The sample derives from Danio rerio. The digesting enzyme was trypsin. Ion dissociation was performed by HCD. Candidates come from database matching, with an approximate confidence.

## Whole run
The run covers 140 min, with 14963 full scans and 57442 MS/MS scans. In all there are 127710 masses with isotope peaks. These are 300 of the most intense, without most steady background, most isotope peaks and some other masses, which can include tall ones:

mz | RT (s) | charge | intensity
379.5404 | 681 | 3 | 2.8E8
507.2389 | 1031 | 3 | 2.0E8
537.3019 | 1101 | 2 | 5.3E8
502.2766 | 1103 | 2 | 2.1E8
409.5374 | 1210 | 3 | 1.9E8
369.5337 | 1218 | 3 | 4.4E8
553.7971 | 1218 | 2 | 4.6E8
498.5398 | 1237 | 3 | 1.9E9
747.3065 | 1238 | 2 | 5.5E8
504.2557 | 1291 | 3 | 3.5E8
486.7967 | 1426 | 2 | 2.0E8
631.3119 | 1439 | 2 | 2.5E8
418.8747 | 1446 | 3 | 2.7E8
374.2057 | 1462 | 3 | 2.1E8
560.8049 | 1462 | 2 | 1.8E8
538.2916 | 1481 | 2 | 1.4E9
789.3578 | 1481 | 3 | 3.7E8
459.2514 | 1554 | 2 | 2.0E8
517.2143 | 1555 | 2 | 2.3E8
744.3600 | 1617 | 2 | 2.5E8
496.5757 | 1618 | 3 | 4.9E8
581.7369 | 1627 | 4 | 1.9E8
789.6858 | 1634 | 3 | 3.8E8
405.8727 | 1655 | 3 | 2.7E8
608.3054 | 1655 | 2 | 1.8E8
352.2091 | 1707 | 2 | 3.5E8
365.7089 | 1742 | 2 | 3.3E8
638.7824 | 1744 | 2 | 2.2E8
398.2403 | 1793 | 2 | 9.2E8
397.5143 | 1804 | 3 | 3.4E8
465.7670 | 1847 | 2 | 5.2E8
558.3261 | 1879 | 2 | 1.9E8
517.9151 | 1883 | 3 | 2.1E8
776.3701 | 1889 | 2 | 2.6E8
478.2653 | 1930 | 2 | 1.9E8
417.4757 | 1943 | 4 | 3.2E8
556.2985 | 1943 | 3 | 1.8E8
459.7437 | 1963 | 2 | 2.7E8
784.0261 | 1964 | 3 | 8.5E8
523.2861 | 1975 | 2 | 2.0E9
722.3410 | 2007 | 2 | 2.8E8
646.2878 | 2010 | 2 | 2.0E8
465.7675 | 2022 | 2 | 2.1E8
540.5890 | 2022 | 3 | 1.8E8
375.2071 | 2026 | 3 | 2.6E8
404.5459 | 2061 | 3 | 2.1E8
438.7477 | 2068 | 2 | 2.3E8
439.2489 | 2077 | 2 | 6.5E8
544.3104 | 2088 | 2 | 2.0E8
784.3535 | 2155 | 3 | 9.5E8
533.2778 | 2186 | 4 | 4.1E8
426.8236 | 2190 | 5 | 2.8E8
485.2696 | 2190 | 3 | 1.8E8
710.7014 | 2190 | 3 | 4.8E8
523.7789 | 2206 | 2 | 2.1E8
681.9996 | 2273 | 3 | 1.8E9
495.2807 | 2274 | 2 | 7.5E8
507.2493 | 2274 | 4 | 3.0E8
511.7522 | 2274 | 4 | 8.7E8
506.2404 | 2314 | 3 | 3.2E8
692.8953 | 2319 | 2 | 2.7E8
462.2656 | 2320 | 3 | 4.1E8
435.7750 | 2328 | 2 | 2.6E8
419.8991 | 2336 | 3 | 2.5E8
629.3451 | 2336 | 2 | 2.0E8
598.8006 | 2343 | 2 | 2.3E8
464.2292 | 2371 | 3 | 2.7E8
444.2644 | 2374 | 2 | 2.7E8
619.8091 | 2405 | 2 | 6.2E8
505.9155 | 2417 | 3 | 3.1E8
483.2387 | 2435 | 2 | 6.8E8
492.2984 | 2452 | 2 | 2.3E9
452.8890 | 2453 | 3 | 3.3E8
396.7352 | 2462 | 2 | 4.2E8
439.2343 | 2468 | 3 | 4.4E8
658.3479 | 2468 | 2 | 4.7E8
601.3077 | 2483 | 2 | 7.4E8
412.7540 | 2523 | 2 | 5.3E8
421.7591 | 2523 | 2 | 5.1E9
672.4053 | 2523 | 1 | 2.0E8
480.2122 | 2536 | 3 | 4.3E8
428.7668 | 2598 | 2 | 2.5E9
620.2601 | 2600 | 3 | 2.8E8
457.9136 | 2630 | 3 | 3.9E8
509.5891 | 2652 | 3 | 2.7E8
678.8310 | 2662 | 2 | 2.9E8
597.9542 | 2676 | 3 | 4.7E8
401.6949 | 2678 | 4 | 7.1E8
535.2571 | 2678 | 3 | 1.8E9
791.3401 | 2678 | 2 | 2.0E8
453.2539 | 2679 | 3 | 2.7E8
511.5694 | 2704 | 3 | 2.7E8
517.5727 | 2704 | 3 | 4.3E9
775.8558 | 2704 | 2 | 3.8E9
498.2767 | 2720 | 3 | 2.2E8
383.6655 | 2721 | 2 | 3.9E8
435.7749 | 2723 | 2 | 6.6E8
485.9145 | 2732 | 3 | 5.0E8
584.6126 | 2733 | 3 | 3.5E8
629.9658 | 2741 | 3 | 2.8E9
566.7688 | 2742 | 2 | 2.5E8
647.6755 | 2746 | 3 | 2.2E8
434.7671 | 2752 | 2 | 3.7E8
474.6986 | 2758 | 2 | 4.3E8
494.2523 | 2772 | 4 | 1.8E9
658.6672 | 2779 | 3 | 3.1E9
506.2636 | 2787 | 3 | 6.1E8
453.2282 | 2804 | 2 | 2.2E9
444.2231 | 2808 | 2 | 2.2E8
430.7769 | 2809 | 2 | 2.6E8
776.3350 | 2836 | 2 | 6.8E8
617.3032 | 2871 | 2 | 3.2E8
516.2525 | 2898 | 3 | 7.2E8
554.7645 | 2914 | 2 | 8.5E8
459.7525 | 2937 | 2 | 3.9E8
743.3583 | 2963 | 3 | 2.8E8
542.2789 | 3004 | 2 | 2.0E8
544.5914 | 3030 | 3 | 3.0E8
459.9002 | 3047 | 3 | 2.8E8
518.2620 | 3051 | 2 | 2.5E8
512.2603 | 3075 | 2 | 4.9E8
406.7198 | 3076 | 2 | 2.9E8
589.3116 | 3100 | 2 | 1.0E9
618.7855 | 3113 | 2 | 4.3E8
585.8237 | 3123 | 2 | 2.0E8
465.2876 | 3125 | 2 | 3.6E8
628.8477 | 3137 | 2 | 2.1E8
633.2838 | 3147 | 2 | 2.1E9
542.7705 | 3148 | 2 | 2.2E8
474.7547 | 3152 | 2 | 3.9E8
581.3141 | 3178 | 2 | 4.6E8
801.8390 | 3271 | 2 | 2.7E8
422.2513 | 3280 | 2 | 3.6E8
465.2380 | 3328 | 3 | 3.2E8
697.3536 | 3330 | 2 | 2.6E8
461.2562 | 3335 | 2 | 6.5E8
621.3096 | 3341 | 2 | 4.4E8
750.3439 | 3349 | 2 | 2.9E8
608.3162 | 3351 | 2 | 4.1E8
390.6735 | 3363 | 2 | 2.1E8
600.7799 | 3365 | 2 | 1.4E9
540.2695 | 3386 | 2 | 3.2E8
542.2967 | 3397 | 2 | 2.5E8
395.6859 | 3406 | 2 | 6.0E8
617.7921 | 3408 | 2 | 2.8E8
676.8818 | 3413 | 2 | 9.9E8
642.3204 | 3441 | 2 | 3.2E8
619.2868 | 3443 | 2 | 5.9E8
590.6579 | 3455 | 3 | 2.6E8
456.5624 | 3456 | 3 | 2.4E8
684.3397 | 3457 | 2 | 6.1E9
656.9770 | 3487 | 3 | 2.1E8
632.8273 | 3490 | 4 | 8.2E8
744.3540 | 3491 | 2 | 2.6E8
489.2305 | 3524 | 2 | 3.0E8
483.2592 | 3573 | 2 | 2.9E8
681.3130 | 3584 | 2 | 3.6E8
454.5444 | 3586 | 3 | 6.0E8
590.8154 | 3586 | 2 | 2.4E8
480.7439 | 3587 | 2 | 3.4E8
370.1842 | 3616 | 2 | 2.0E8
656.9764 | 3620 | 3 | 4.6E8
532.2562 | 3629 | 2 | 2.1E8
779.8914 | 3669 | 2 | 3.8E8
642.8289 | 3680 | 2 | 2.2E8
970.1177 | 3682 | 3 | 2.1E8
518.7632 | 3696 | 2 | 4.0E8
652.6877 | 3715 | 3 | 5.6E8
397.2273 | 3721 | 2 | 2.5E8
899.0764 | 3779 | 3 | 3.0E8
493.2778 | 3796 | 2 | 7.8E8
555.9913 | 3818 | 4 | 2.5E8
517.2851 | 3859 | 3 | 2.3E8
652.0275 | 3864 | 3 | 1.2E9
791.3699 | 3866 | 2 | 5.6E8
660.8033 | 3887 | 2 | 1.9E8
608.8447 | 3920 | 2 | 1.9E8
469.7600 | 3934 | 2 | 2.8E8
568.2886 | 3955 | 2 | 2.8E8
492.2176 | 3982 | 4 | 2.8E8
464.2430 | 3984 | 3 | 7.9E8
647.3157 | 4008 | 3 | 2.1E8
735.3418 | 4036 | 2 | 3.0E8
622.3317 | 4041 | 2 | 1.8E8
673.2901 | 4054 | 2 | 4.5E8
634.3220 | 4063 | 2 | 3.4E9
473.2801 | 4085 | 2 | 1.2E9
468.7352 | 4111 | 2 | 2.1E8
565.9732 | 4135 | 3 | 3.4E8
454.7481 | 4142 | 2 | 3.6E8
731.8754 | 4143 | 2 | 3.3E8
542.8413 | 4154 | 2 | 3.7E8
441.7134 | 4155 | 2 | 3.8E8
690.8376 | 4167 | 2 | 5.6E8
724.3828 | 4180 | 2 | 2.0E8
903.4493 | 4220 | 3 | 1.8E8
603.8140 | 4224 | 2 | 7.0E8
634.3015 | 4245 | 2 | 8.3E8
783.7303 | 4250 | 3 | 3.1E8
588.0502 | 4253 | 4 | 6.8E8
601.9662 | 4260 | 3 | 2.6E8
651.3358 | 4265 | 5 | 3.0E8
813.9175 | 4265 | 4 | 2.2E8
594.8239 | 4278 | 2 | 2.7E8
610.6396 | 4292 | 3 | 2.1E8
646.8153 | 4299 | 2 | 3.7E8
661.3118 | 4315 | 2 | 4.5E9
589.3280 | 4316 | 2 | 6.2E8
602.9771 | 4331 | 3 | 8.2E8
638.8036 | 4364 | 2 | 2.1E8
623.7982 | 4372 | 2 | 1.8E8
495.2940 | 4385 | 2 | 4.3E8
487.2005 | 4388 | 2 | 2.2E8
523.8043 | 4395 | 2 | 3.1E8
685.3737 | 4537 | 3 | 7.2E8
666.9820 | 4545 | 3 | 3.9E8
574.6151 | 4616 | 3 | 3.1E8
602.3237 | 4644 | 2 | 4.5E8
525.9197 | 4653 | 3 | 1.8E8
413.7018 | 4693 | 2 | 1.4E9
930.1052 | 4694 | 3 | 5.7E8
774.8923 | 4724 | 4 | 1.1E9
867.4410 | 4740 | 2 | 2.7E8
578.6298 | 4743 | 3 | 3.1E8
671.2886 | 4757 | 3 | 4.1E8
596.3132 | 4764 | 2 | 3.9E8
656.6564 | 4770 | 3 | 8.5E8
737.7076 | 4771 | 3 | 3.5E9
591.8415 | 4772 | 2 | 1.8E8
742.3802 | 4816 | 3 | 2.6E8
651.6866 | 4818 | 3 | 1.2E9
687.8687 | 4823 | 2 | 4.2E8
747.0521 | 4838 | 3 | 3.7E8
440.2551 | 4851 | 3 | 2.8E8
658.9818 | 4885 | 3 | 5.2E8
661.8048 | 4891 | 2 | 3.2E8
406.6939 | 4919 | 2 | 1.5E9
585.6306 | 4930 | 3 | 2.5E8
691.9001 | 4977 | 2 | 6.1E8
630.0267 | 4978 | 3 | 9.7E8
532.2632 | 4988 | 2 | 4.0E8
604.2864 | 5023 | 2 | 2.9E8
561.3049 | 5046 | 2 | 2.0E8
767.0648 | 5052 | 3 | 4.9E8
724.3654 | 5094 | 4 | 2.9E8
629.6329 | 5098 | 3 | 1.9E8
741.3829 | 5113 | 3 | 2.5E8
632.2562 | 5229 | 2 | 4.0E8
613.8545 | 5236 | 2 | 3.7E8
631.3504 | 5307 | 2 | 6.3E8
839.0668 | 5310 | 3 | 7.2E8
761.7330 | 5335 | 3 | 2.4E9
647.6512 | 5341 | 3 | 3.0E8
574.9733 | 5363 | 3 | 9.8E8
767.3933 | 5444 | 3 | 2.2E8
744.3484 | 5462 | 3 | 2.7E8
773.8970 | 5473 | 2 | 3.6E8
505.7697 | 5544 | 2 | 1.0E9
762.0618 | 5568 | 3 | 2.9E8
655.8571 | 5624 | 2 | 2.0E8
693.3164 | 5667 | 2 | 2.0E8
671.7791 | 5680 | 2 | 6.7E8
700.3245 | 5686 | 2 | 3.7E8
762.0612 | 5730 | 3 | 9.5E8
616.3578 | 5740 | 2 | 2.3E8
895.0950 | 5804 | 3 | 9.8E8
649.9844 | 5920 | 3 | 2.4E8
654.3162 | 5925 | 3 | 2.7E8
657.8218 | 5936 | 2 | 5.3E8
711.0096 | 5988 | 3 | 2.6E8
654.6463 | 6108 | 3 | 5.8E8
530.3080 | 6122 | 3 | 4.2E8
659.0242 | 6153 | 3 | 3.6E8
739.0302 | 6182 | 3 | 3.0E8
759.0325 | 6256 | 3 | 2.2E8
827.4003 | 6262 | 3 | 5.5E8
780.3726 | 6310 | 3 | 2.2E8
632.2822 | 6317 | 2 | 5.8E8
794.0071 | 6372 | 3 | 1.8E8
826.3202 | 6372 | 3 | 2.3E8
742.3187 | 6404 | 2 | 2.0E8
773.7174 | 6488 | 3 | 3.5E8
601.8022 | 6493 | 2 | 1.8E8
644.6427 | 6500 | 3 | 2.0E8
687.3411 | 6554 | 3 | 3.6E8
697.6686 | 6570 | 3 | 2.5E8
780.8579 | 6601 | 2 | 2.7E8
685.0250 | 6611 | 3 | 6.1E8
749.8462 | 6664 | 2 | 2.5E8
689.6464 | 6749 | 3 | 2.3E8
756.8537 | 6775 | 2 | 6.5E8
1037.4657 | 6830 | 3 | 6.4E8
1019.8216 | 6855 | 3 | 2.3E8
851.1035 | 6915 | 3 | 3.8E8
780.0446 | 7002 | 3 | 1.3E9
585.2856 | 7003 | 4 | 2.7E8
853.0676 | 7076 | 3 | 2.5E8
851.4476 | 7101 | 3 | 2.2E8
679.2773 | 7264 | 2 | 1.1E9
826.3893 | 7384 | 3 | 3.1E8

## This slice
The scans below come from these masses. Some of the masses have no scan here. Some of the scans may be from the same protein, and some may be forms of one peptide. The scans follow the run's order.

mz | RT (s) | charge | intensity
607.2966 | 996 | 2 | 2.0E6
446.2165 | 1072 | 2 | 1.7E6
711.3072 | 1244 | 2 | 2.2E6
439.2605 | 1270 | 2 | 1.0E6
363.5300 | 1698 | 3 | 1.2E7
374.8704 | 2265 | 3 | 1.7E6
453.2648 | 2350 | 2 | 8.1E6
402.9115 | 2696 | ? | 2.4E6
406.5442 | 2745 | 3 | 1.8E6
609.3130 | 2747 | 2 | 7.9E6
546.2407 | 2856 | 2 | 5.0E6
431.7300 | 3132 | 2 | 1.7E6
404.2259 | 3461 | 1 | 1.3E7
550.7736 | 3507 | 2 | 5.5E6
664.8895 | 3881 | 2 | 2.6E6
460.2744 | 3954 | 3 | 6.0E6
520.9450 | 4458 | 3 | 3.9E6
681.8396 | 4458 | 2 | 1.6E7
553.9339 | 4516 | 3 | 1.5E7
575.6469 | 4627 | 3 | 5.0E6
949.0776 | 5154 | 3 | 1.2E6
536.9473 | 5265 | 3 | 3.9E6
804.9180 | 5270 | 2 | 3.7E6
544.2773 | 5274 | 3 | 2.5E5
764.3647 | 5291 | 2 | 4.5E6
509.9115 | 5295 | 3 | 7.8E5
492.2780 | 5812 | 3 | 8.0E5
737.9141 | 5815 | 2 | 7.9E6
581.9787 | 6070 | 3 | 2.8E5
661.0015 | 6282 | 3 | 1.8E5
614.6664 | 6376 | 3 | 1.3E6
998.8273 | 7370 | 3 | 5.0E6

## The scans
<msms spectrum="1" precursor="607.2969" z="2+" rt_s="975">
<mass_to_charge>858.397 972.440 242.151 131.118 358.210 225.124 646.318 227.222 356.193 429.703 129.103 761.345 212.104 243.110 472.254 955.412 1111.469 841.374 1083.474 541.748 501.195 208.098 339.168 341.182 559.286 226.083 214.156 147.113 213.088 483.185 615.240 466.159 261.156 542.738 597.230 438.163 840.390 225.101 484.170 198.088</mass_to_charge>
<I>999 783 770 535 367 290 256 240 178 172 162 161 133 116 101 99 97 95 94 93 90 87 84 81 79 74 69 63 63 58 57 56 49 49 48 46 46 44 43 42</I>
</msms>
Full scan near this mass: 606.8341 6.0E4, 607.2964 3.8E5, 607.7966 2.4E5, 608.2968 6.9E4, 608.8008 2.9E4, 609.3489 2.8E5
Likeliest peptide: LQNPDSSNPNK
Assignment confidence: 0.99
From: Transferrin receptor protein 1 (tfr1b, A0AB32TIL0)
Peak labels: y1 147.113; y2 261.156; y3 358.210; y4 472.254; y5 559.286; y6 646.318; y7 761.345; y8 858.397; y8^2+ 429.703; y9 972.440; b2 242.151; b3 356.193; y1-H2O 129.103; y3-NH3 341.182; y8-H2O 840.390; y8-NH3 841.374; y9-NH3 955.412; y10-NH3 1083.474; y10-H2O^2+ 541.748; b2-NH3 225.124; b3-NH3 339.168; a2 214.156; NP internal 212.104; PD internal 213.088; QN internal 243.110; PDSSN internal 501.195

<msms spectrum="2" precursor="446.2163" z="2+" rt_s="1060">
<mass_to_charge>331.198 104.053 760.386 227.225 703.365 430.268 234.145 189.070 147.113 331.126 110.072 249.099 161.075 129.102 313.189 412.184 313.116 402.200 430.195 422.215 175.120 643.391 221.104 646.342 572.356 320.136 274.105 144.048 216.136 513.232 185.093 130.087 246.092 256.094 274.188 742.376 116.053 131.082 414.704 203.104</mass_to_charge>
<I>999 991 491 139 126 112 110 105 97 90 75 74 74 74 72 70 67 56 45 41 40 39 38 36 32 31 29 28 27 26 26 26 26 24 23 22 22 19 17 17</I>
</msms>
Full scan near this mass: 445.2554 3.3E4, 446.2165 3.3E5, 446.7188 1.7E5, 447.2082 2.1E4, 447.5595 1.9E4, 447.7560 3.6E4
Likeliest peptide: MGGSEVPSK
Assignment confidence: 0.99
From: Transferrin receptor protein 1 (tfr1b, A0AB32TIL0)
Peak labels: y1 147.113; y2 234.145; y3 331.198; y4 430.268; y6 646.342; y7 703.365; y8 760.386; b2 189.070; b3 246.092; y1-H2O 129.102; y1-NH3 130.087; y2-H2O 216.136; y3-H2O 313.189; y8-H2O 742.376; a2 161.075; PS internal 185.093; GSE-H2O internal 256.094; GSE internal 274.105; GGSE internal 331.126; imm(M) 104.053

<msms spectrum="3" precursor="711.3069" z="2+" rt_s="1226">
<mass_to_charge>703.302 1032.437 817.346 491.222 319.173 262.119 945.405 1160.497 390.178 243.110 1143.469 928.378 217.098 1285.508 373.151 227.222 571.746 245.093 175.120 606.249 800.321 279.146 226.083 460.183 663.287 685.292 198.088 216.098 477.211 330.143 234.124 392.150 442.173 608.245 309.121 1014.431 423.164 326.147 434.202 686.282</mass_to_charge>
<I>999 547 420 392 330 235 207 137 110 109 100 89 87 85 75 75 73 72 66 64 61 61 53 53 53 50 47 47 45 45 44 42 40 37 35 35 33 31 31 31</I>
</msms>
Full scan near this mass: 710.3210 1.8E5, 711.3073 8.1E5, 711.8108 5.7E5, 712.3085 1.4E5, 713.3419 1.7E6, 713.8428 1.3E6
Likeliest peptide: FNQSQNPDGDGSR
Assignment confidence: 0.99
From: Transferrin receptor protein 1 (tfr1b, A0AB32TIL0)
Peak labels: y1 175.120; y3 319.173; y4 434.202; y5 491.222; y6 606.249; y7 703.302; y8 817.346; y9 945.405; y10 1032.437; y11 1160.497; b2 262.119; b3 390.178; b4 477.211; y7-H2O 685.292; y7-NH3 686.282; y8-NH3 800.321; y9-NH3 928.378; y10-H2O 1014.431; y11-NH3 1143.469; y11-H2O^2+ 571.746; b2-NH3 245.093; b3-NH3 373.151; b4-NH3 460.183; a2 234.124; QS-H2O internal 198.088; QS internal 216.098; NQ internal 243.110; NQS internal 330.143

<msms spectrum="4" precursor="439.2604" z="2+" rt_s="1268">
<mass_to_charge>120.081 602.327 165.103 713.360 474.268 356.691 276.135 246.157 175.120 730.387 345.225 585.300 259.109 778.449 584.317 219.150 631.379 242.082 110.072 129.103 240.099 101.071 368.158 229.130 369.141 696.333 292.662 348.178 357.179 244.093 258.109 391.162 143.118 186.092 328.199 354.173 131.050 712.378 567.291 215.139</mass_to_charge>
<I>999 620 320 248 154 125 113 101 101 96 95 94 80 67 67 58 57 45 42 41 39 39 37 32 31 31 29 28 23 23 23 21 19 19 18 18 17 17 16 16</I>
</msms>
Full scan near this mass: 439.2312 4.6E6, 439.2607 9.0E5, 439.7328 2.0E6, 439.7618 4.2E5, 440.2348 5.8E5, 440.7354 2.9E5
Likeliest peptide: not identified

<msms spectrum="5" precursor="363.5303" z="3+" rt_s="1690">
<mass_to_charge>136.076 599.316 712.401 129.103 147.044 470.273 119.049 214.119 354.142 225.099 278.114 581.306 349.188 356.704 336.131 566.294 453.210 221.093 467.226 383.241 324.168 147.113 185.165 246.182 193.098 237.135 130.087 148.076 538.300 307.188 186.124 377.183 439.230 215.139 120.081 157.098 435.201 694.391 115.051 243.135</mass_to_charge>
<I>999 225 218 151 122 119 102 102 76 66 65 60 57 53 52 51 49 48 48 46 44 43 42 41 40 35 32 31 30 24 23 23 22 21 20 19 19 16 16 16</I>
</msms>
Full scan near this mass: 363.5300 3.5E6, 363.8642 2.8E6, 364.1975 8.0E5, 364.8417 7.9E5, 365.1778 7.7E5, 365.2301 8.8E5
Likeliest peptide: YGGVIESHVK
Assignment confidence: 0.99
From: Transferrin receptor protein 1 (tfr1b, A0AB32TIL0)
Peak labels: y1 147.113; y2 246.182; y3 383.241; y4 470.273; y5 599.316; y6 712.401; y6^2+ 356.704; b2 221.093; b3 278.114; b4 377.183; y1-H2O 129.103; y1-NH3 130.087; y5-H2O 581.306; y6-H2O 694.391; a2 193.098; a4 349.188; GG internal 115.051; GV internal 157.098; GGV internal 214.119; IE-CO internal 215.139; SH internal 225.099; HV internal 237.135; IE internal 243.135; SHV internal 324.168; ESH-H2O internal 336.131; ESH internal 354.142; ESHV internal 453.210; IESH internal 467.226; imm(Y) 136.076

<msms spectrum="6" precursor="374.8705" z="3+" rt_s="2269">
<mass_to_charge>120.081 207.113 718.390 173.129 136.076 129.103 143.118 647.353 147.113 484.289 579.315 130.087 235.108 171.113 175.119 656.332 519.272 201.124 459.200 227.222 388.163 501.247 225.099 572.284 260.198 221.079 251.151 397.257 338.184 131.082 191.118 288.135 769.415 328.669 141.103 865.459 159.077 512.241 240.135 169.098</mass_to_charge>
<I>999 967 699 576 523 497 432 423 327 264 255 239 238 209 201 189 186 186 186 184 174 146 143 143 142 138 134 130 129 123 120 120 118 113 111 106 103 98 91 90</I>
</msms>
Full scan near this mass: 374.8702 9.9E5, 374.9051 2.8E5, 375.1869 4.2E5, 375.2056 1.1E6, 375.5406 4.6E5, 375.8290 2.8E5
Likeliest peptide: no confident match

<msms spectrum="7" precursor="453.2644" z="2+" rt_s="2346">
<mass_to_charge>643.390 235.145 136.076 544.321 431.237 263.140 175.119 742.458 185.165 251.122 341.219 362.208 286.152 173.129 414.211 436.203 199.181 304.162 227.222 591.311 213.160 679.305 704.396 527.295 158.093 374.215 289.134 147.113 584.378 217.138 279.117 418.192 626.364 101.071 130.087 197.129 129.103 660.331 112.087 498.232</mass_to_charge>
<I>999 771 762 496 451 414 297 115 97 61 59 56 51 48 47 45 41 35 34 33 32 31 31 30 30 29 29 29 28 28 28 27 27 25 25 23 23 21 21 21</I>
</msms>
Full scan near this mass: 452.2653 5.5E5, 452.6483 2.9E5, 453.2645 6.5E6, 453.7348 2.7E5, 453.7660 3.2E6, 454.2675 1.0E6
Likeliest peptide: YVVIGAQR
Assignment confidence: 0.99
From: Transferrin receptor protein 1 (tfr1b, A0AB32TIL0)
Peak labels: y1 175.119; y3 374.215; y4 431.237; y5 544.321; y6 643.390; y7 742.458; b2 263.140; b3 362.208; y1-NH3 158.093; y2-NH3 286.152; y4-NH3 414.211; y5-NH3 527.295; y6-NH3 626.364; a2 235.145; VI-CO internal 185.165; VI internal 213.160; VIGA internal 341.219; imm(Q) 101.071; imm(R-NH3) 112.087; imm(Y) 136.076

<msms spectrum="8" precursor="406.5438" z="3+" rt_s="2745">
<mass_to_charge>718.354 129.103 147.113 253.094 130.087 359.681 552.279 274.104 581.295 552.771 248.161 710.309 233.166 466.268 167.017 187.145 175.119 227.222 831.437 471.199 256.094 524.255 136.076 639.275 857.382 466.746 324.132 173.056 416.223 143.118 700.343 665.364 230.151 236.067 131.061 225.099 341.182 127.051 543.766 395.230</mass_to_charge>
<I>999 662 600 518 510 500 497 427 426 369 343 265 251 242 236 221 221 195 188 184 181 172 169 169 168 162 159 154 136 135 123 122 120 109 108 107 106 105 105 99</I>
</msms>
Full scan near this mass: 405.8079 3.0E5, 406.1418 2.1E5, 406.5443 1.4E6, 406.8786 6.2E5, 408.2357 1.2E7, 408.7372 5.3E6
Likeliest peptide: LGDTIHDAFTK
Assignment confidence: 0.99
From: Transferrin receptor protein 1 (tfr1b, A0AB32TIL0)
Peak labels: y1 147.113; y2 248.161; y3 395.230; y4 466.268; y5 581.295; y6 718.354; y6^2+ 359.681; y7 831.437; y7^2+ 416.223; y8^2+ 466.746; y9^2+ 524.255; y10^2+ 552.771; y1-H2O 129.103; y1-NH3 130.087; y2-H2O 230.151; y6-H2O 700.343; y10-H2O^2+ 543.766; a2 143.118; GD internal 173.056; HD-CO internal 225.099; HD internal 253.094; GDT-H2O internal 256.094; GDT internal 274.104; HDA internal 324.132; HDAF internal 471.199

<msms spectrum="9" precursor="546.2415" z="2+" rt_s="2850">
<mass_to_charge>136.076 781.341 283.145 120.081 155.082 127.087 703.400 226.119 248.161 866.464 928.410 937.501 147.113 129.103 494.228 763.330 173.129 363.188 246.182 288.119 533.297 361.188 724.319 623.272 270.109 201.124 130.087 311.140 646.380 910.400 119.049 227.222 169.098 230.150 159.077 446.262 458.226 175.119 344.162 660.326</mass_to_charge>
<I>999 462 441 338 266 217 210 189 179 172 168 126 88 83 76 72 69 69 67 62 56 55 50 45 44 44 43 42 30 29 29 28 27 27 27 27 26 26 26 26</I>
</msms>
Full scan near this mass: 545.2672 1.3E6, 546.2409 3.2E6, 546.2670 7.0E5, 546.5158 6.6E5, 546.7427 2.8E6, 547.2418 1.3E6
Likeliest peptide: YFGTEMDTK
Assignment confidence: 0.99
From: Transferrin receptor protein 1 (tfr1b, A0AB32TIL0)
Peak labels: y1 147.113; y2 248.161; y3 363.188; y4 494.228; y5 623.272; y6 724.319; y7 781.341; y8 928.410; b2 311.140; y1-H2O 129.103; y1-NH3 130.087; y2-H2O 230.150; y7-H2O 763.330; y8-H2O 910.400; a2 283.145; GT internal 159.077; GTE-H2O internal 270.109; GTE internal 288.119; imm(F) 120.081; imm(Y) 136.076
Apparently also in the isolation window: GPAYGLSAEVK, 2+, precursor 546.29. Ions: b2 155.082; b3 226.119; y2 246.182; y4 446.262; y5 533.297; y6 646.380; y7 703.400; y8 866.464; y9 937.501

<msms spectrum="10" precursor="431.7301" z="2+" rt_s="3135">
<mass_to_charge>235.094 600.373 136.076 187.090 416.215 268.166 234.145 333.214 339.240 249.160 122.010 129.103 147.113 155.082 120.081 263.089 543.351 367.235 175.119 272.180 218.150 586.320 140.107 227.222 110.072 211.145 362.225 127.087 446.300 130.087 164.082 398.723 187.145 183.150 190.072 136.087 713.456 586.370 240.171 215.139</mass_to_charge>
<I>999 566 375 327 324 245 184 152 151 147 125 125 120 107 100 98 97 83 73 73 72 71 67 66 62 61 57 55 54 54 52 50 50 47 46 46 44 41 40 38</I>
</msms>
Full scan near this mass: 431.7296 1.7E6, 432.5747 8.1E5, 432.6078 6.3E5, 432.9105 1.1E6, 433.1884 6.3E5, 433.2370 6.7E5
Likeliest peptide: C[+45.9877]LGPLVSK
Assignment confidence: 0.90
From: Cullin-associated NEDD8-dissociated protein 1 (cand1, Q802V5)
Peak labels: y1 147.113; y2 234.145; y3 333.214; y4 446.300; y5 543.351; y5^2+ 272.180; y6 600.373; y7 713.456; b2 263.089; y1-H2O 129.103; y1-NH3 130.087; y4-NH3^2+ 215.139; a1 122.010; a2 235.094; GP-CO internal 127.087; GP internal 155.082; PL-CO internal 183.150; PL internal 211.145; LGP internal 268.166; GPLV internal 367.235

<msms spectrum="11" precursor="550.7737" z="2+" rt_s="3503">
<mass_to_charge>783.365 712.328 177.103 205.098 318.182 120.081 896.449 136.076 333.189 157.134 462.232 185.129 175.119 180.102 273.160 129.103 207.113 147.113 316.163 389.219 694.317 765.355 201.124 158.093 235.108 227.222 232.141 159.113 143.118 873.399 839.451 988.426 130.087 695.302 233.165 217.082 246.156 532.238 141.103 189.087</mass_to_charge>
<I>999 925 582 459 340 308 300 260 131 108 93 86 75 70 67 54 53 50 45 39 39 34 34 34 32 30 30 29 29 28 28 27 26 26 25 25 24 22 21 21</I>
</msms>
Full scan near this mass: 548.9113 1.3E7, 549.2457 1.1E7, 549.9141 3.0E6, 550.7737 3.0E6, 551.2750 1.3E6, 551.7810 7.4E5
Likeliest peptide: GFLAYSETGR
Assignment confidence: 0.99
From: Transferrin receptor protein 1 (tfr1b, A0AB32TIL0)
Peak labels: y1 175.119; y2 232.141; y3 333.189; y4 462.232; y6 712.328; y7 783.365; y8 896.449; b2 205.098; b3 318.182; b4 389.219; y1-NH3 158.093; y3-NH3 316.163; y5-NH3 532.238; y6-H2O 694.317; y6-NH3 695.302; y7-H2O 765.355; a2 177.103; LA-CO internal 157.134; LA internal 185.129; SE-CO internal 189.087; AY-CO internal 207.113; SE internal 217.082; AY internal 235.108; imm(F) 120.081; imm(Y) 136.076

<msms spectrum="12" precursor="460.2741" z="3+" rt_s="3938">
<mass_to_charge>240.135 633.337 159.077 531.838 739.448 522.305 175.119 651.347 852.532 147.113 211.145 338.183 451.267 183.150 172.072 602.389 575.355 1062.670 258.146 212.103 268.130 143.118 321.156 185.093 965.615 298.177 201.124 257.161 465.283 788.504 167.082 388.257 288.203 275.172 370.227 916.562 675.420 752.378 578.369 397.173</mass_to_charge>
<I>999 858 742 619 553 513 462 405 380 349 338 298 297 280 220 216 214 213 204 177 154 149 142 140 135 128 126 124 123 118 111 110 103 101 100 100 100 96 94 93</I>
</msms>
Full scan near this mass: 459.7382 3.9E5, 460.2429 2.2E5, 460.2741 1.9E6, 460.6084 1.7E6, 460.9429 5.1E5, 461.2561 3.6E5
Likeliest peptide: ASASPLLHTLLQK
Assignment confidence: 0.99
From: Transferrin receptor protein 1 (tfr1b, A0AB32TIL0)
Peak labels: y1 147.113; y2 275.172; y3 388.257; y5 602.389; y6 739.448; y6^2+ 370.227; y7 852.532; y8 965.615; y9 1062.670; y9^2+ 531.838; y10^2+ 575.355; b2 159.077; y2-H2O 257.161; y2-NH3 258.146; b3-H2O 212.103; SPL internal 298.177; LLHT internal 465.283; PLLHTL internal 675.420

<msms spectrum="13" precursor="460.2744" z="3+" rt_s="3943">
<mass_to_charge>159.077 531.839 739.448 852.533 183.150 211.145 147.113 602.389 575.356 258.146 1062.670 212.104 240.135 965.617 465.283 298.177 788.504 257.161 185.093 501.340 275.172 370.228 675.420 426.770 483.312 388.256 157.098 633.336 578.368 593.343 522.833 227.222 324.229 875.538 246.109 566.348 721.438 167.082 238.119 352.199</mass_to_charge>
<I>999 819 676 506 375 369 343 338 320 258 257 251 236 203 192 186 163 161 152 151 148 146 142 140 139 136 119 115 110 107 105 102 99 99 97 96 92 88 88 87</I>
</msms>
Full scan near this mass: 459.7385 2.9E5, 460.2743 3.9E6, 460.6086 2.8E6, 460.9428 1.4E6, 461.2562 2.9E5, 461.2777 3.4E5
Same precursor as scan 12 and at about the same time. Recurring here: scan 12's y5, y6, y6^2+, y7, y8, y9, y9^2+ and y10^2+.
Likeliest peptide: ASASPLLHTLLQK
Assignment confidence: 0.99
From: Transferrin receptor protein 1 (tfr1b, A0AB32TIL0)
Peak labels: y1 147.113; y2 275.172; y3 388.256; y4 501.340; y5 602.389; y6 739.448; y6^2+ 370.228; y7 852.533; y7^2+ 426.770; y8 965.617; y8^2+ 483.312; y9 1062.670; y9^2+ 531.839; y10^2+ 575.356; b2 159.077; y2-H2O 257.161; y2-NH3 258.146; y6-H2O 721.438; y9-H2O^2+ 522.833; y10-H2O^2+ 566.348; b3-H2O 212.104; SP-CO internal 157.098; SP-H2O internal 167.082; PL-CO internal 183.150; SP internal 185.093; PL internal 211.145; SAS internal 246.109; SPL internal 298.177; PLL internal 324.229; LHT internal 352.199; LLHT internal 465.283; PLLHTL internal 675.420

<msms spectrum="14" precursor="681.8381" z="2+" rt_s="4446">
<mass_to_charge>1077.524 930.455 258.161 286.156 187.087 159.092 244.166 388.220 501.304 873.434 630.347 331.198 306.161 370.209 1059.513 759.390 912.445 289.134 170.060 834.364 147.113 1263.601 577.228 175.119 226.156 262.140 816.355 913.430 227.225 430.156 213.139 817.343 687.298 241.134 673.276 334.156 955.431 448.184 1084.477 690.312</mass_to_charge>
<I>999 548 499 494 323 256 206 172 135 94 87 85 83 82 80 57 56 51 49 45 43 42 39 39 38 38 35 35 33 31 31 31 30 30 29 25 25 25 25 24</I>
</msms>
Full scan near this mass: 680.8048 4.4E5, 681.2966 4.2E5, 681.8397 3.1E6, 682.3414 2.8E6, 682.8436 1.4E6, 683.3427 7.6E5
Likeliest peptide: VWFGNEEIGSPK
Assignment confidence: 0.99
From: Transferrin receptor protein 1 (tfr1b, A0AB32TIL0)
Peak labels: y1 147.113; y2 244.166; y3 331.198; y4 388.220; y5 501.304; y6 630.347; y7 759.390; y8 873.434; y9 930.455; y10 1077.524; y11 1263.601; b2 286.156; y2-H2O 226.156; y4-H2O 370.209; y9-H2O 912.445; y9-NH3 913.430; y10-H2O 1059.513; a2 258.161; WF-CO internal 306.161; WF internal 334.156; GNEE internal 430.156; FGNE internal 448.184; imm(W) 159.092

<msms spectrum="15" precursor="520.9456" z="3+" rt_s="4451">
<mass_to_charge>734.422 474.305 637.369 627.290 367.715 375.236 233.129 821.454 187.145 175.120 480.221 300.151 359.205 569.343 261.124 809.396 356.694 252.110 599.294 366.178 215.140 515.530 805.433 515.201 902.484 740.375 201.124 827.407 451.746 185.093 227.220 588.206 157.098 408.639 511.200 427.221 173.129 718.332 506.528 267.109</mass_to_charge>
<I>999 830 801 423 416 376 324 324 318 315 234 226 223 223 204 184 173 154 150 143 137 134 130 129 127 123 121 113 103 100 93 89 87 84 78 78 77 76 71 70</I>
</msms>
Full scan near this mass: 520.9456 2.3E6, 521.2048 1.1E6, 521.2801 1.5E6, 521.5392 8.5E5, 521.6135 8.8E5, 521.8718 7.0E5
Likeliest peptide: VEHNFLSPYVSIR
Assignment confidence: 0.99
From: Transferrin receptor protein 1 (tfr1b, A0AB32TIL0)
Peak labels: y1 175.120; y3 375.236; y4 474.305; y5 637.369; y6 734.422; y6^2+ 367.715; y7 821.454; b3 366.178; b4 480.221; b5 627.290; b6 740.375; b7 827.407; y6-NH3^2+ 359.205; b7-H2O 809.396; a2 201.124; a5 599.294; SP-CO internal 157.098; SP internal 185.093; PY-CO internal 233.129; HN internal 252.110; PY internal 261.124; EH internal 267.109

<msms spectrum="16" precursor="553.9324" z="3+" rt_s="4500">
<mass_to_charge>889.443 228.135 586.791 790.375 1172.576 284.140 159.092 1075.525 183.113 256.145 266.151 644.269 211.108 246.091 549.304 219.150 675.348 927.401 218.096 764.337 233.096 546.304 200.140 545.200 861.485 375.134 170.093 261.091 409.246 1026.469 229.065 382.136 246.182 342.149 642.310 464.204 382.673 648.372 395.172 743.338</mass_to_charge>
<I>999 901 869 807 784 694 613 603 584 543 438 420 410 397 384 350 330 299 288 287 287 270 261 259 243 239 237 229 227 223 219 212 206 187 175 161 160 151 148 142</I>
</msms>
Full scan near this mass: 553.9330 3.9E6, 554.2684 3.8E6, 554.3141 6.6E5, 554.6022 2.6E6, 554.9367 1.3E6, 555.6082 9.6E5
Likeliest peptide: LNMEPWVDEHYVK
Assignment confidence: 0.99
From: Transferrin receptor protein 1 (tfr1b, A0AB32TIL0)
Peak labels: y2 246.182; y3 409.246; y4 546.304; y5 675.348; y6 790.375; y7 889.443; y8 1075.525; y9 1172.576; y9^2+ 586.791; b2 228.135; y10-H2O^2+ 642.310; b2-NH3 211.108; b3-NH3 342.149; a2 200.140; NM-CO internal 218.096; ME-CO internal 233.096; NM internal 246.091; PW-CO internal 256.145; ME internal 261.091; PW internal 284.140; NME internal 375.134; DEH internal 382.136; DEHY internal 545.200; PWVDEH internal 764.337; imm(W) 159.092

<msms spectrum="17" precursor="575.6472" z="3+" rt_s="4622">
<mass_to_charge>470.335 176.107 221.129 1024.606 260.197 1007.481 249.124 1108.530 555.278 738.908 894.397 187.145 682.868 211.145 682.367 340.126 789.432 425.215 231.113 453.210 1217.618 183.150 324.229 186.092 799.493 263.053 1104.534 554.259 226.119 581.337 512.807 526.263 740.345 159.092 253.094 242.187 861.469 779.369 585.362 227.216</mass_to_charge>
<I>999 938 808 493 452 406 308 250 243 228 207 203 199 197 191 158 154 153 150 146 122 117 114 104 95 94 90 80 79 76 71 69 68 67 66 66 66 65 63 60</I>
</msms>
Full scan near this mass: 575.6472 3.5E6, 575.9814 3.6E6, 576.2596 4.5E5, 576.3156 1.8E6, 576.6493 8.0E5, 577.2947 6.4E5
Likeliest peptide: FTISDHPQTIDPLLK
Assignment confidence: 0.99
From: Cullin-associated NEDD8-dissociated protein 1 (cand1, Q802V5)
Peak labels: y2 260.197; y3^2+ 187.145; y4 470.335; y5 585.362; y7 799.493; y9 1024.606; y9^2+ 512.807; y10^2+ 581.337; y12^2+ 682.367; y13^2+ 738.908; y14^2+ 789.432; b2 249.124; y2-H2O 242.187; b2-H2O 231.113; a2 221.129; PL-CO internal 183.150; PL internal 211.145; PQ internal 226.119; DH internal 253.094; PLL internal 324.229; SDH internal 340.126; ISDH internal 453.210; PQTID internal 555.278; y12^2+ isotope 682.868

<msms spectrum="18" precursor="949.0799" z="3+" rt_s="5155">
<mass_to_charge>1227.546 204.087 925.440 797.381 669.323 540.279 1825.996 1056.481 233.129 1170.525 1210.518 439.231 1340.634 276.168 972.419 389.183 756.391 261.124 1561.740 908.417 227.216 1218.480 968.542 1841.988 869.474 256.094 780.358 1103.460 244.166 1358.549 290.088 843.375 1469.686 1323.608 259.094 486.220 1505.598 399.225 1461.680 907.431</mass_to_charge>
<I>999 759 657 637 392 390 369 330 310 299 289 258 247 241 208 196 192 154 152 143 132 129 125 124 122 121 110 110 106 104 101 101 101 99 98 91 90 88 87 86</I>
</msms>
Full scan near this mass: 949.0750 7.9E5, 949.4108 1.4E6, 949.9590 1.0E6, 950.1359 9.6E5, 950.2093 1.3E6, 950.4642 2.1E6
Likeliest peptide: LAVDGEEEEMDGTELGNMQQETYTR
Assignment confidence: 0.99
From: Transferrin receptor protein 1 (tfr1b, A0AB32TIL0)
Peak labels: y2 276.168; y3 439.231; y4 540.279; y5 669.323; y6 797.381; y7 925.440; y8 1056.481; y9 1170.525; y10 1227.546; y11 1340.634; y12 1469.686; b4 399.225; b8 843.375; b9 972.419; b10 1103.460; b11 1218.480; b14 1505.598; y6-NH3 780.358; y7-H2O 907.431; y7-NH3 908.417; y10-NH3 1210.518; y11-NH3 1323.608; b13-H2O 1358.549; EE internal 259.094

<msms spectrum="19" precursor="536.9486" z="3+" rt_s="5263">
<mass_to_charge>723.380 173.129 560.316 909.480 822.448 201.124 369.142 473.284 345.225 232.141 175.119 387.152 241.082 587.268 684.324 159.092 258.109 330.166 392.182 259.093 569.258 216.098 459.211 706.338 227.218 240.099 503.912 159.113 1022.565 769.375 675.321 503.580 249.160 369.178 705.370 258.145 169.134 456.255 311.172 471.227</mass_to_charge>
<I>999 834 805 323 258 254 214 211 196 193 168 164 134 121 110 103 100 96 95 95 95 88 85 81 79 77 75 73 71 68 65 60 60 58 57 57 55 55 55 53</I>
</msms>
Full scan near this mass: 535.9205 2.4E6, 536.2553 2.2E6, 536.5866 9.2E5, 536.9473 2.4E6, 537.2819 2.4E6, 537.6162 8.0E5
Likeliest peptide: SIEEQLSVYSQIGR
Assignment confidence: 0.99
From: Transferrin receptor protein 1 (tfr1b, A0AB32TIL0)
Peak labels: y1 175.119; y2 232.141; y3 345.225; y4 473.284; y5 560.316; y6 723.380; y7 822.448; y8 909.480; y9 1022.565; b2 201.124; b3 330.166; b4 459.211; b5 587.268; y4-NH3 456.255; y6-H2O 705.370; b5-H2O 569.258; b7-H2O 769.375; a2 173.129; SQ internal 216.098; EQ-H2O internal 240.099; EE-H2O internal 241.082; EQ internal 258.109; EE internal 259.093; EEQ-H2O internal 369.142; EEQ internal 387.152

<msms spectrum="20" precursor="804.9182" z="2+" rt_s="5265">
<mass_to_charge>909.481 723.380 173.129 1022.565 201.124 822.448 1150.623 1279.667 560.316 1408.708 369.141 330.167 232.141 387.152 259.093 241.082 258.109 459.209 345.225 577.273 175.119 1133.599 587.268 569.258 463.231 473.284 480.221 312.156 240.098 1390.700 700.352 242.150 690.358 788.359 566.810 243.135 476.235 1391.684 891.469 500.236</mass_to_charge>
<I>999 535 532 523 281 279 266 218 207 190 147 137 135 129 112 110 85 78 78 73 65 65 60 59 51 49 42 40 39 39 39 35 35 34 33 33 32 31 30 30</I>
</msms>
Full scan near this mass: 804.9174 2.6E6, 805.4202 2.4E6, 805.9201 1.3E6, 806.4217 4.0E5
The same neutral mass as scan 19, in a different charge state and at about the same time. Shared peaks include scan 19's y2, y3, y4, y5, y6, y7, y8 and y9.
Likeliest peptide: SIEEQLSVYSQIGR
Assignment confidence: 0.99
From: Transferrin receptor protein 1 (tfr1b, A0AB32TIL0)
Peak labels: y1 175.119; y2 232.141; y3 345.225; y4 473.284; y5 560.316; y6 723.380; y7 822.448; y8 909.481; y9 1022.565; y10 1150.623; y11 1279.667; y12 1408.708; b2 201.124; b3 330.167; b4 459.209; b5 587.268; b6 700.352; y8-H2O 891.469; y10-NH3 1133.599; y10-H2O^2+ 566.810; y12-H2O 1390.700; y12-NH3 1391.684; b3-H2O 312.156; b5-H2O 569.258; a2 173.129; EQ-H2O internal 240.098; EE-H2O internal 241.082; QL internal 242.150; IE internal 243.135; EQ internal 258.109; EE internal 259.093; EEQ-H2O internal 369.141; EEQ internal 387.152; IEEQ internal 500.236

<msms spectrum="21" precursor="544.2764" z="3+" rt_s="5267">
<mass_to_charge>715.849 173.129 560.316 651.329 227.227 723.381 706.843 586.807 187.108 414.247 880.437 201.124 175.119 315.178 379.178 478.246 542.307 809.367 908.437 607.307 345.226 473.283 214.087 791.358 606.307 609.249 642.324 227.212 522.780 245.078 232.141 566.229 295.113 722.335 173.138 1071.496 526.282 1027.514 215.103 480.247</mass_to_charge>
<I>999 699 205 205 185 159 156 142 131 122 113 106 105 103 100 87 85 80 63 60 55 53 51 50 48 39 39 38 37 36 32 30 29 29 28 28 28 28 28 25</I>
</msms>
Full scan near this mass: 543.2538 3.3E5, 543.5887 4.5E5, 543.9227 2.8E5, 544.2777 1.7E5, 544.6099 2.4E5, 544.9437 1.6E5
Against scan 19, this peptide measures about 21.98 Da heavier. Shared peaks include that scan's b2, y1, y2, y3, y4, y5 and y6. Shifted by that mass: scan 19's b5 to 609.249.
Likeliest peptide: SIEEQLSVYSQIGR with a sodium ion in place of a proton (+21.982 Da) (unlocalised)
Assignment confidence: 0.90
From: Transferrin receptor protein 1 (tfr1b, A0AB32TIL0)
Peak labels: y1 175.119; y2 232.141; y3 345.226; y4 473.283; y5 560.316; y6 723.381; y11^2+ 651.329; y12^2+ 715.849; b2 201.124; b5 609.249; b6 722.335; b7 809.367; b8 908.437; b9 1071.496; y5-H2O 542.307; y11-H2O^2+ 642.324; y12-H2O^2+ 706.843; b7-H2O 791.358; a2 173.129; a8 880.437; SV internal 187.108

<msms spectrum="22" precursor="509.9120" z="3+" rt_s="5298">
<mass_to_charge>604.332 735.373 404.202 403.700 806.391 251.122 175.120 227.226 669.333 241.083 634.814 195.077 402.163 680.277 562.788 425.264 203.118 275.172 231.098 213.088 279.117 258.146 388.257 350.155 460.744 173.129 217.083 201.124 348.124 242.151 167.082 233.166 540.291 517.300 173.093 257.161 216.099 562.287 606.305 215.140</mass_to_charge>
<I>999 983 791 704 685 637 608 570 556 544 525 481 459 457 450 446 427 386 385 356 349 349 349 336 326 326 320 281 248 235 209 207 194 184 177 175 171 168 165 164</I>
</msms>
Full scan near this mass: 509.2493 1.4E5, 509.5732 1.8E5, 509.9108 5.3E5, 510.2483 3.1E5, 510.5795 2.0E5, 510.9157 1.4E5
Likeliest peptide: FMATNDLMSELQK
Assignment confidence: 0.99
From: Cullin-associated NEDD8-dissociated protein 1 (cand1, Q802V5)
Peak labels: y2 275.172; y3 388.257; y4 517.300; y5 604.332; y6 735.373; b2 279.117; b3 350.155; b6 680.277; y2-H2O 257.161; y2-NH3 258.146; a2 251.122; MSE internal 348.124; ATND internal 402.163

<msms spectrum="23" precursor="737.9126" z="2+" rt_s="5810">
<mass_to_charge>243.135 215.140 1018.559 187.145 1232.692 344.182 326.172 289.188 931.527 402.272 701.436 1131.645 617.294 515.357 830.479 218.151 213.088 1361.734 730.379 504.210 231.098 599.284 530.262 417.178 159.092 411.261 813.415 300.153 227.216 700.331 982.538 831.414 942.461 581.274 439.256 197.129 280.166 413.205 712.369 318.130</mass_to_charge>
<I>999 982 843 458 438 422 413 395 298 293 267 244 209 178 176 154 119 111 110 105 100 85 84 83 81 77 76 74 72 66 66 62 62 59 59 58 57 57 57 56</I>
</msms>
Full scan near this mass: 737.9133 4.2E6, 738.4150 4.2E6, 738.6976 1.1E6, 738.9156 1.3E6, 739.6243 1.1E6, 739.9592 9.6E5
Likeliest peptide: IETLSTEWLIAAK
Assignment confidence: 0.99
From: Transferrin receptor protein 1 (tfr1b, A0AB32TIL0)
Peak labels: y2 218.151; y3 289.188; y4 402.272; y5 515.357; y6 701.436; y7 830.479; y8 931.527; y9 1018.559; y10 1131.645; y11 1232.692; y12 1361.734; b2 243.135; b3 344.182; b3-H2O 326.172; b4-H2O 439.256; b8-H2O 942.461; a2 215.140; ET-H2O internal 213.088; ET internal 231.098; STE internal 318.130; TEW internal 417.178; STEW internal 504.210; TEWL internal 530.262; imm(W) 159.092

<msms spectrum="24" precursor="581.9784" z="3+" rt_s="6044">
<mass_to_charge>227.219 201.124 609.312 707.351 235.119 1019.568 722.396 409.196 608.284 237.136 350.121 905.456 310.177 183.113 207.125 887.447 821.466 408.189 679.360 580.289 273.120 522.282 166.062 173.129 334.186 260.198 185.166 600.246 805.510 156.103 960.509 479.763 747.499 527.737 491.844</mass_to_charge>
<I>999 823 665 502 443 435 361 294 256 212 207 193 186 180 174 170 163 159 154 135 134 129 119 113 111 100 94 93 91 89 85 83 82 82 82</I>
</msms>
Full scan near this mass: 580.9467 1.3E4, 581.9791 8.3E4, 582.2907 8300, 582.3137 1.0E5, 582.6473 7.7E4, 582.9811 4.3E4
Likeliest peptide: EVYPHVPTVISIC[+45.9877]LK
Assignment confidence: 0.90
From: Cullin-associated NEDD8-dissociated protein 1 (cand1, Q802V5)
Peak labels: y2 260.198; y3 409.196; y4 522.282; y5 609.312; y6 722.396; y7 821.466; y9 1019.568; b5-H2O 608.284; b6-H2O 707.351; b8-H2O 905.456; a2 201.124; PH-CO internal 207.125; PH internal 235.119; HV internal 237.136; PHV internal 334.186; SIC[+45.9877] internal 350.121

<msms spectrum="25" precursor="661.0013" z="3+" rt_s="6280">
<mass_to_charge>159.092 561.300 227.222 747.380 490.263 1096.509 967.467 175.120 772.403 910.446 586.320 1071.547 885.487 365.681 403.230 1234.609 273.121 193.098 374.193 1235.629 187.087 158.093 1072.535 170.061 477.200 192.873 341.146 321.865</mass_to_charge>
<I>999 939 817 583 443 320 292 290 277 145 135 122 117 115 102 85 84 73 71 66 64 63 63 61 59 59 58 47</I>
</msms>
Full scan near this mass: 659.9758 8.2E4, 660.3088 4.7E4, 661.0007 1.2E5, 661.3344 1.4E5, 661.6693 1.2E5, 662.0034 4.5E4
Likeliest peptide: KVGATEWLEGYWASLDR
Assignment confidence: 0.99
From: Transferrin receptor protein 1 (tfr1b, A0AB32TIL0)
Peak labels: y1 175.120; y3 403.230; y4 490.263; y5 561.300; y6 747.380; y6^2+ 374.193; y7 910.446; y8 967.467; y9 1096.509; b6 586.320; b7 772.403; b8 885.487; b10 1071.547; b11 1234.609; y1-NH3 158.093; y2-NH3 273.121; y6-NH3^2+ 365.681; imm(W) 159.092

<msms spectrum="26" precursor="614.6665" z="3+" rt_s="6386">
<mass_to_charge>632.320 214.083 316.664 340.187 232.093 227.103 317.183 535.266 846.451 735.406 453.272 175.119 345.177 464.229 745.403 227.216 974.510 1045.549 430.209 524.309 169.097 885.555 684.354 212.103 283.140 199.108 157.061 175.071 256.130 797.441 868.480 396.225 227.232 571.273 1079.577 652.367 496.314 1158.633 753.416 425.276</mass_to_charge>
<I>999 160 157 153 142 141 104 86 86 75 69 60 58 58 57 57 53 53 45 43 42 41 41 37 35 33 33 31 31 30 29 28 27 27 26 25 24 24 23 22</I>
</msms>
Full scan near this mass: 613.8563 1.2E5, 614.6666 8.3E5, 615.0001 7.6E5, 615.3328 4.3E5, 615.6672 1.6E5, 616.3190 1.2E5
Likeliest peptide: SSGLPEILAQTIPASMAR
Assignment confidence: 0.99
From: Transferrin receptor protein 1 (tfr1b, A0AB32TIL0)
Peak labels: y1 175.119; y4 464.229; y5 535.266; y6 632.320; y6^2+ 316.664; y7 745.403; y8 846.451; y9 974.510; y10 1045.549; y11 1158.633; b2 175.071; b3 232.093; b4 345.177; b6 571.273; b7 684.354; b8 797.441; b9 868.480; b2-H2O 157.061; b3-H2O 214.083; b11-H2O 1079.577; a4 317.183; PA internal 169.097; PE-CO internal 199.108; PE internal 227.103; PAS internal 256.130; LPE internal 340.187; LPEI internal 453.272; PEILA internal 524.309; PEILAQ internal 652.367

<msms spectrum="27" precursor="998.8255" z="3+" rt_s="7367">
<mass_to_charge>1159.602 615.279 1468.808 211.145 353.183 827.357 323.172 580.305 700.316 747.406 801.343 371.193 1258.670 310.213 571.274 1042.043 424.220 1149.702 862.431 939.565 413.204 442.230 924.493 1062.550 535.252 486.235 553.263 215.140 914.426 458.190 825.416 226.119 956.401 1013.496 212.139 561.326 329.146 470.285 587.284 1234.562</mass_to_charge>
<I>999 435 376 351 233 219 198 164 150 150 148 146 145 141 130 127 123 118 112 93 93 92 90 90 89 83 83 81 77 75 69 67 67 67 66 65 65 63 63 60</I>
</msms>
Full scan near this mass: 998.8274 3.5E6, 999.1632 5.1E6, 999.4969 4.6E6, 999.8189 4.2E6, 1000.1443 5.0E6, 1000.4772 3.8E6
Likeliest peptide: EIQAEEPDPPQYEPIVPSIDWSDIVK
Assignment confidence: 0.99
From: Transferrin receptor protein 1 (tfr1b, A0AB32TIL0)
Peak labels: y5 561.326; y6 747.406; y7 862.431; y9 1062.550; y10 1159.602; y10^2+ 580.305; y11 1258.670; y13 1468.808; y18^2+ 1042.043; b3 371.193; b4 442.230; b5 571.274; b6 700.316; b11 1234.562; b3-H2O 353.183; b4-H2O 424.220; b5-H2O 553.263; a2 215.140; PI internal 211.145; PQ internal 226.119; PIV internal 310.213; PPQ internal 323.172; QAE internal 329.146; PSID internal 413.204; QAEE internal 458.190; PPQY internal 486.235; PDPPQ internal 535.252; PPQYE internal 615.279

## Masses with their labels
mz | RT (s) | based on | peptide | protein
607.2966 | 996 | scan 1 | LQNPDSSNPNK | tfr1b
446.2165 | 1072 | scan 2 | MGGSEVPSK | tfr1b
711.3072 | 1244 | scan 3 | FNQSQNPDGDGSR | tfr1b
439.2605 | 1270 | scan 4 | no label | -
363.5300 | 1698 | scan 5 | YGGVIESHVK | tfr1b
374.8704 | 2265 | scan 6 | no label | -
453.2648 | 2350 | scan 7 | YVVIGAQR | tfr1b
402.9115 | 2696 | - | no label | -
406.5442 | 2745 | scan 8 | LGDTIHDAFTK | tfr1b
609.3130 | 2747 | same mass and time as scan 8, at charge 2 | LGDTIHDAFTK | tfr1b
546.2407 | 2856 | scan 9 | YFGTEMDTK | tfr1b
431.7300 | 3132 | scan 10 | C[+45.9877]LGPLVSK | cand1
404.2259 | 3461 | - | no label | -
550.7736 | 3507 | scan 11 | GFLAYSETGR | tfr1b
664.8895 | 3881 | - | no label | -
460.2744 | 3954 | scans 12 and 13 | ASASPLLHTLLQK | tfr1b
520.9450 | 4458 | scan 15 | VEHNFLSPYVSIR | tfr1b
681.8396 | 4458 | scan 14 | VWFGNEEIGSPK | tfr1b
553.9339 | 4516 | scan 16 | LNMEPWVDEHYVK | tfr1b
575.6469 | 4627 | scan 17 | FTISDHPQTIDPLLK | cand1
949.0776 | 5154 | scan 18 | LAVDGEEEEMDGTELGNMQQETYTR | tfr1b
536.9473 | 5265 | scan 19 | SIEEQLSVYSQIGR | tfr1b
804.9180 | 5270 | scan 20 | SIEEQLSVYSQIGR | tfr1b
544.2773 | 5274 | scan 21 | SIEEQLSVYSQIGR, carrying a sodium ion in place of a proton (+21.982 Da) at an undetermined site | tfr1b
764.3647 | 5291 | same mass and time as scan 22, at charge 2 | FMATNDLMSELQK | cand1
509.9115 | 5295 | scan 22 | FMATNDLMSELQK | cand1
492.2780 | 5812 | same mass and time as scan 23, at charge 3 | IETLSTEWLIAAK | tfr1b
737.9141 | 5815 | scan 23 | IETLSTEWLIAAK | tfr1b
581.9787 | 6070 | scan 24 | EVYPHVPTVISIC[+45.9877]LK | cand1
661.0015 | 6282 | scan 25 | KVGATEWLEGYWASLDR | tfr1b
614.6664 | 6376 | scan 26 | SSGLPEILAQTIPASMAR | tfr1b
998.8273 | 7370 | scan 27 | EIQAEEPDPPQYEPIVPSIDWSDIVK | tfr1b

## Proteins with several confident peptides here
- Scans 1, 2, 3, 5, 7, 8, 9, 11, 12, 13, 14, 15, 16, 18, 19, 20, 21, 23, 25, 26 and 27: 18 peptides of Transferrin receptor protein 1 (tfr1b, A0AB32TIL0). These scans cover residues 24-36, 41-65, 117-142, 152-165, 175-231, 331-348, 354-362, 408-415, 465-481, 501-513, 569-577, 619-628, 645-657 and 692-704 of its 771 residues.
- Scans 10, 17, 22 and 24: 4 peptides of Cullin-associated NEDD8-dissociated protein 1 (cand1, Q802V5). These scans cover residues 24-36, 71-78, 289-303 and 991-1005 of its 1230 residues.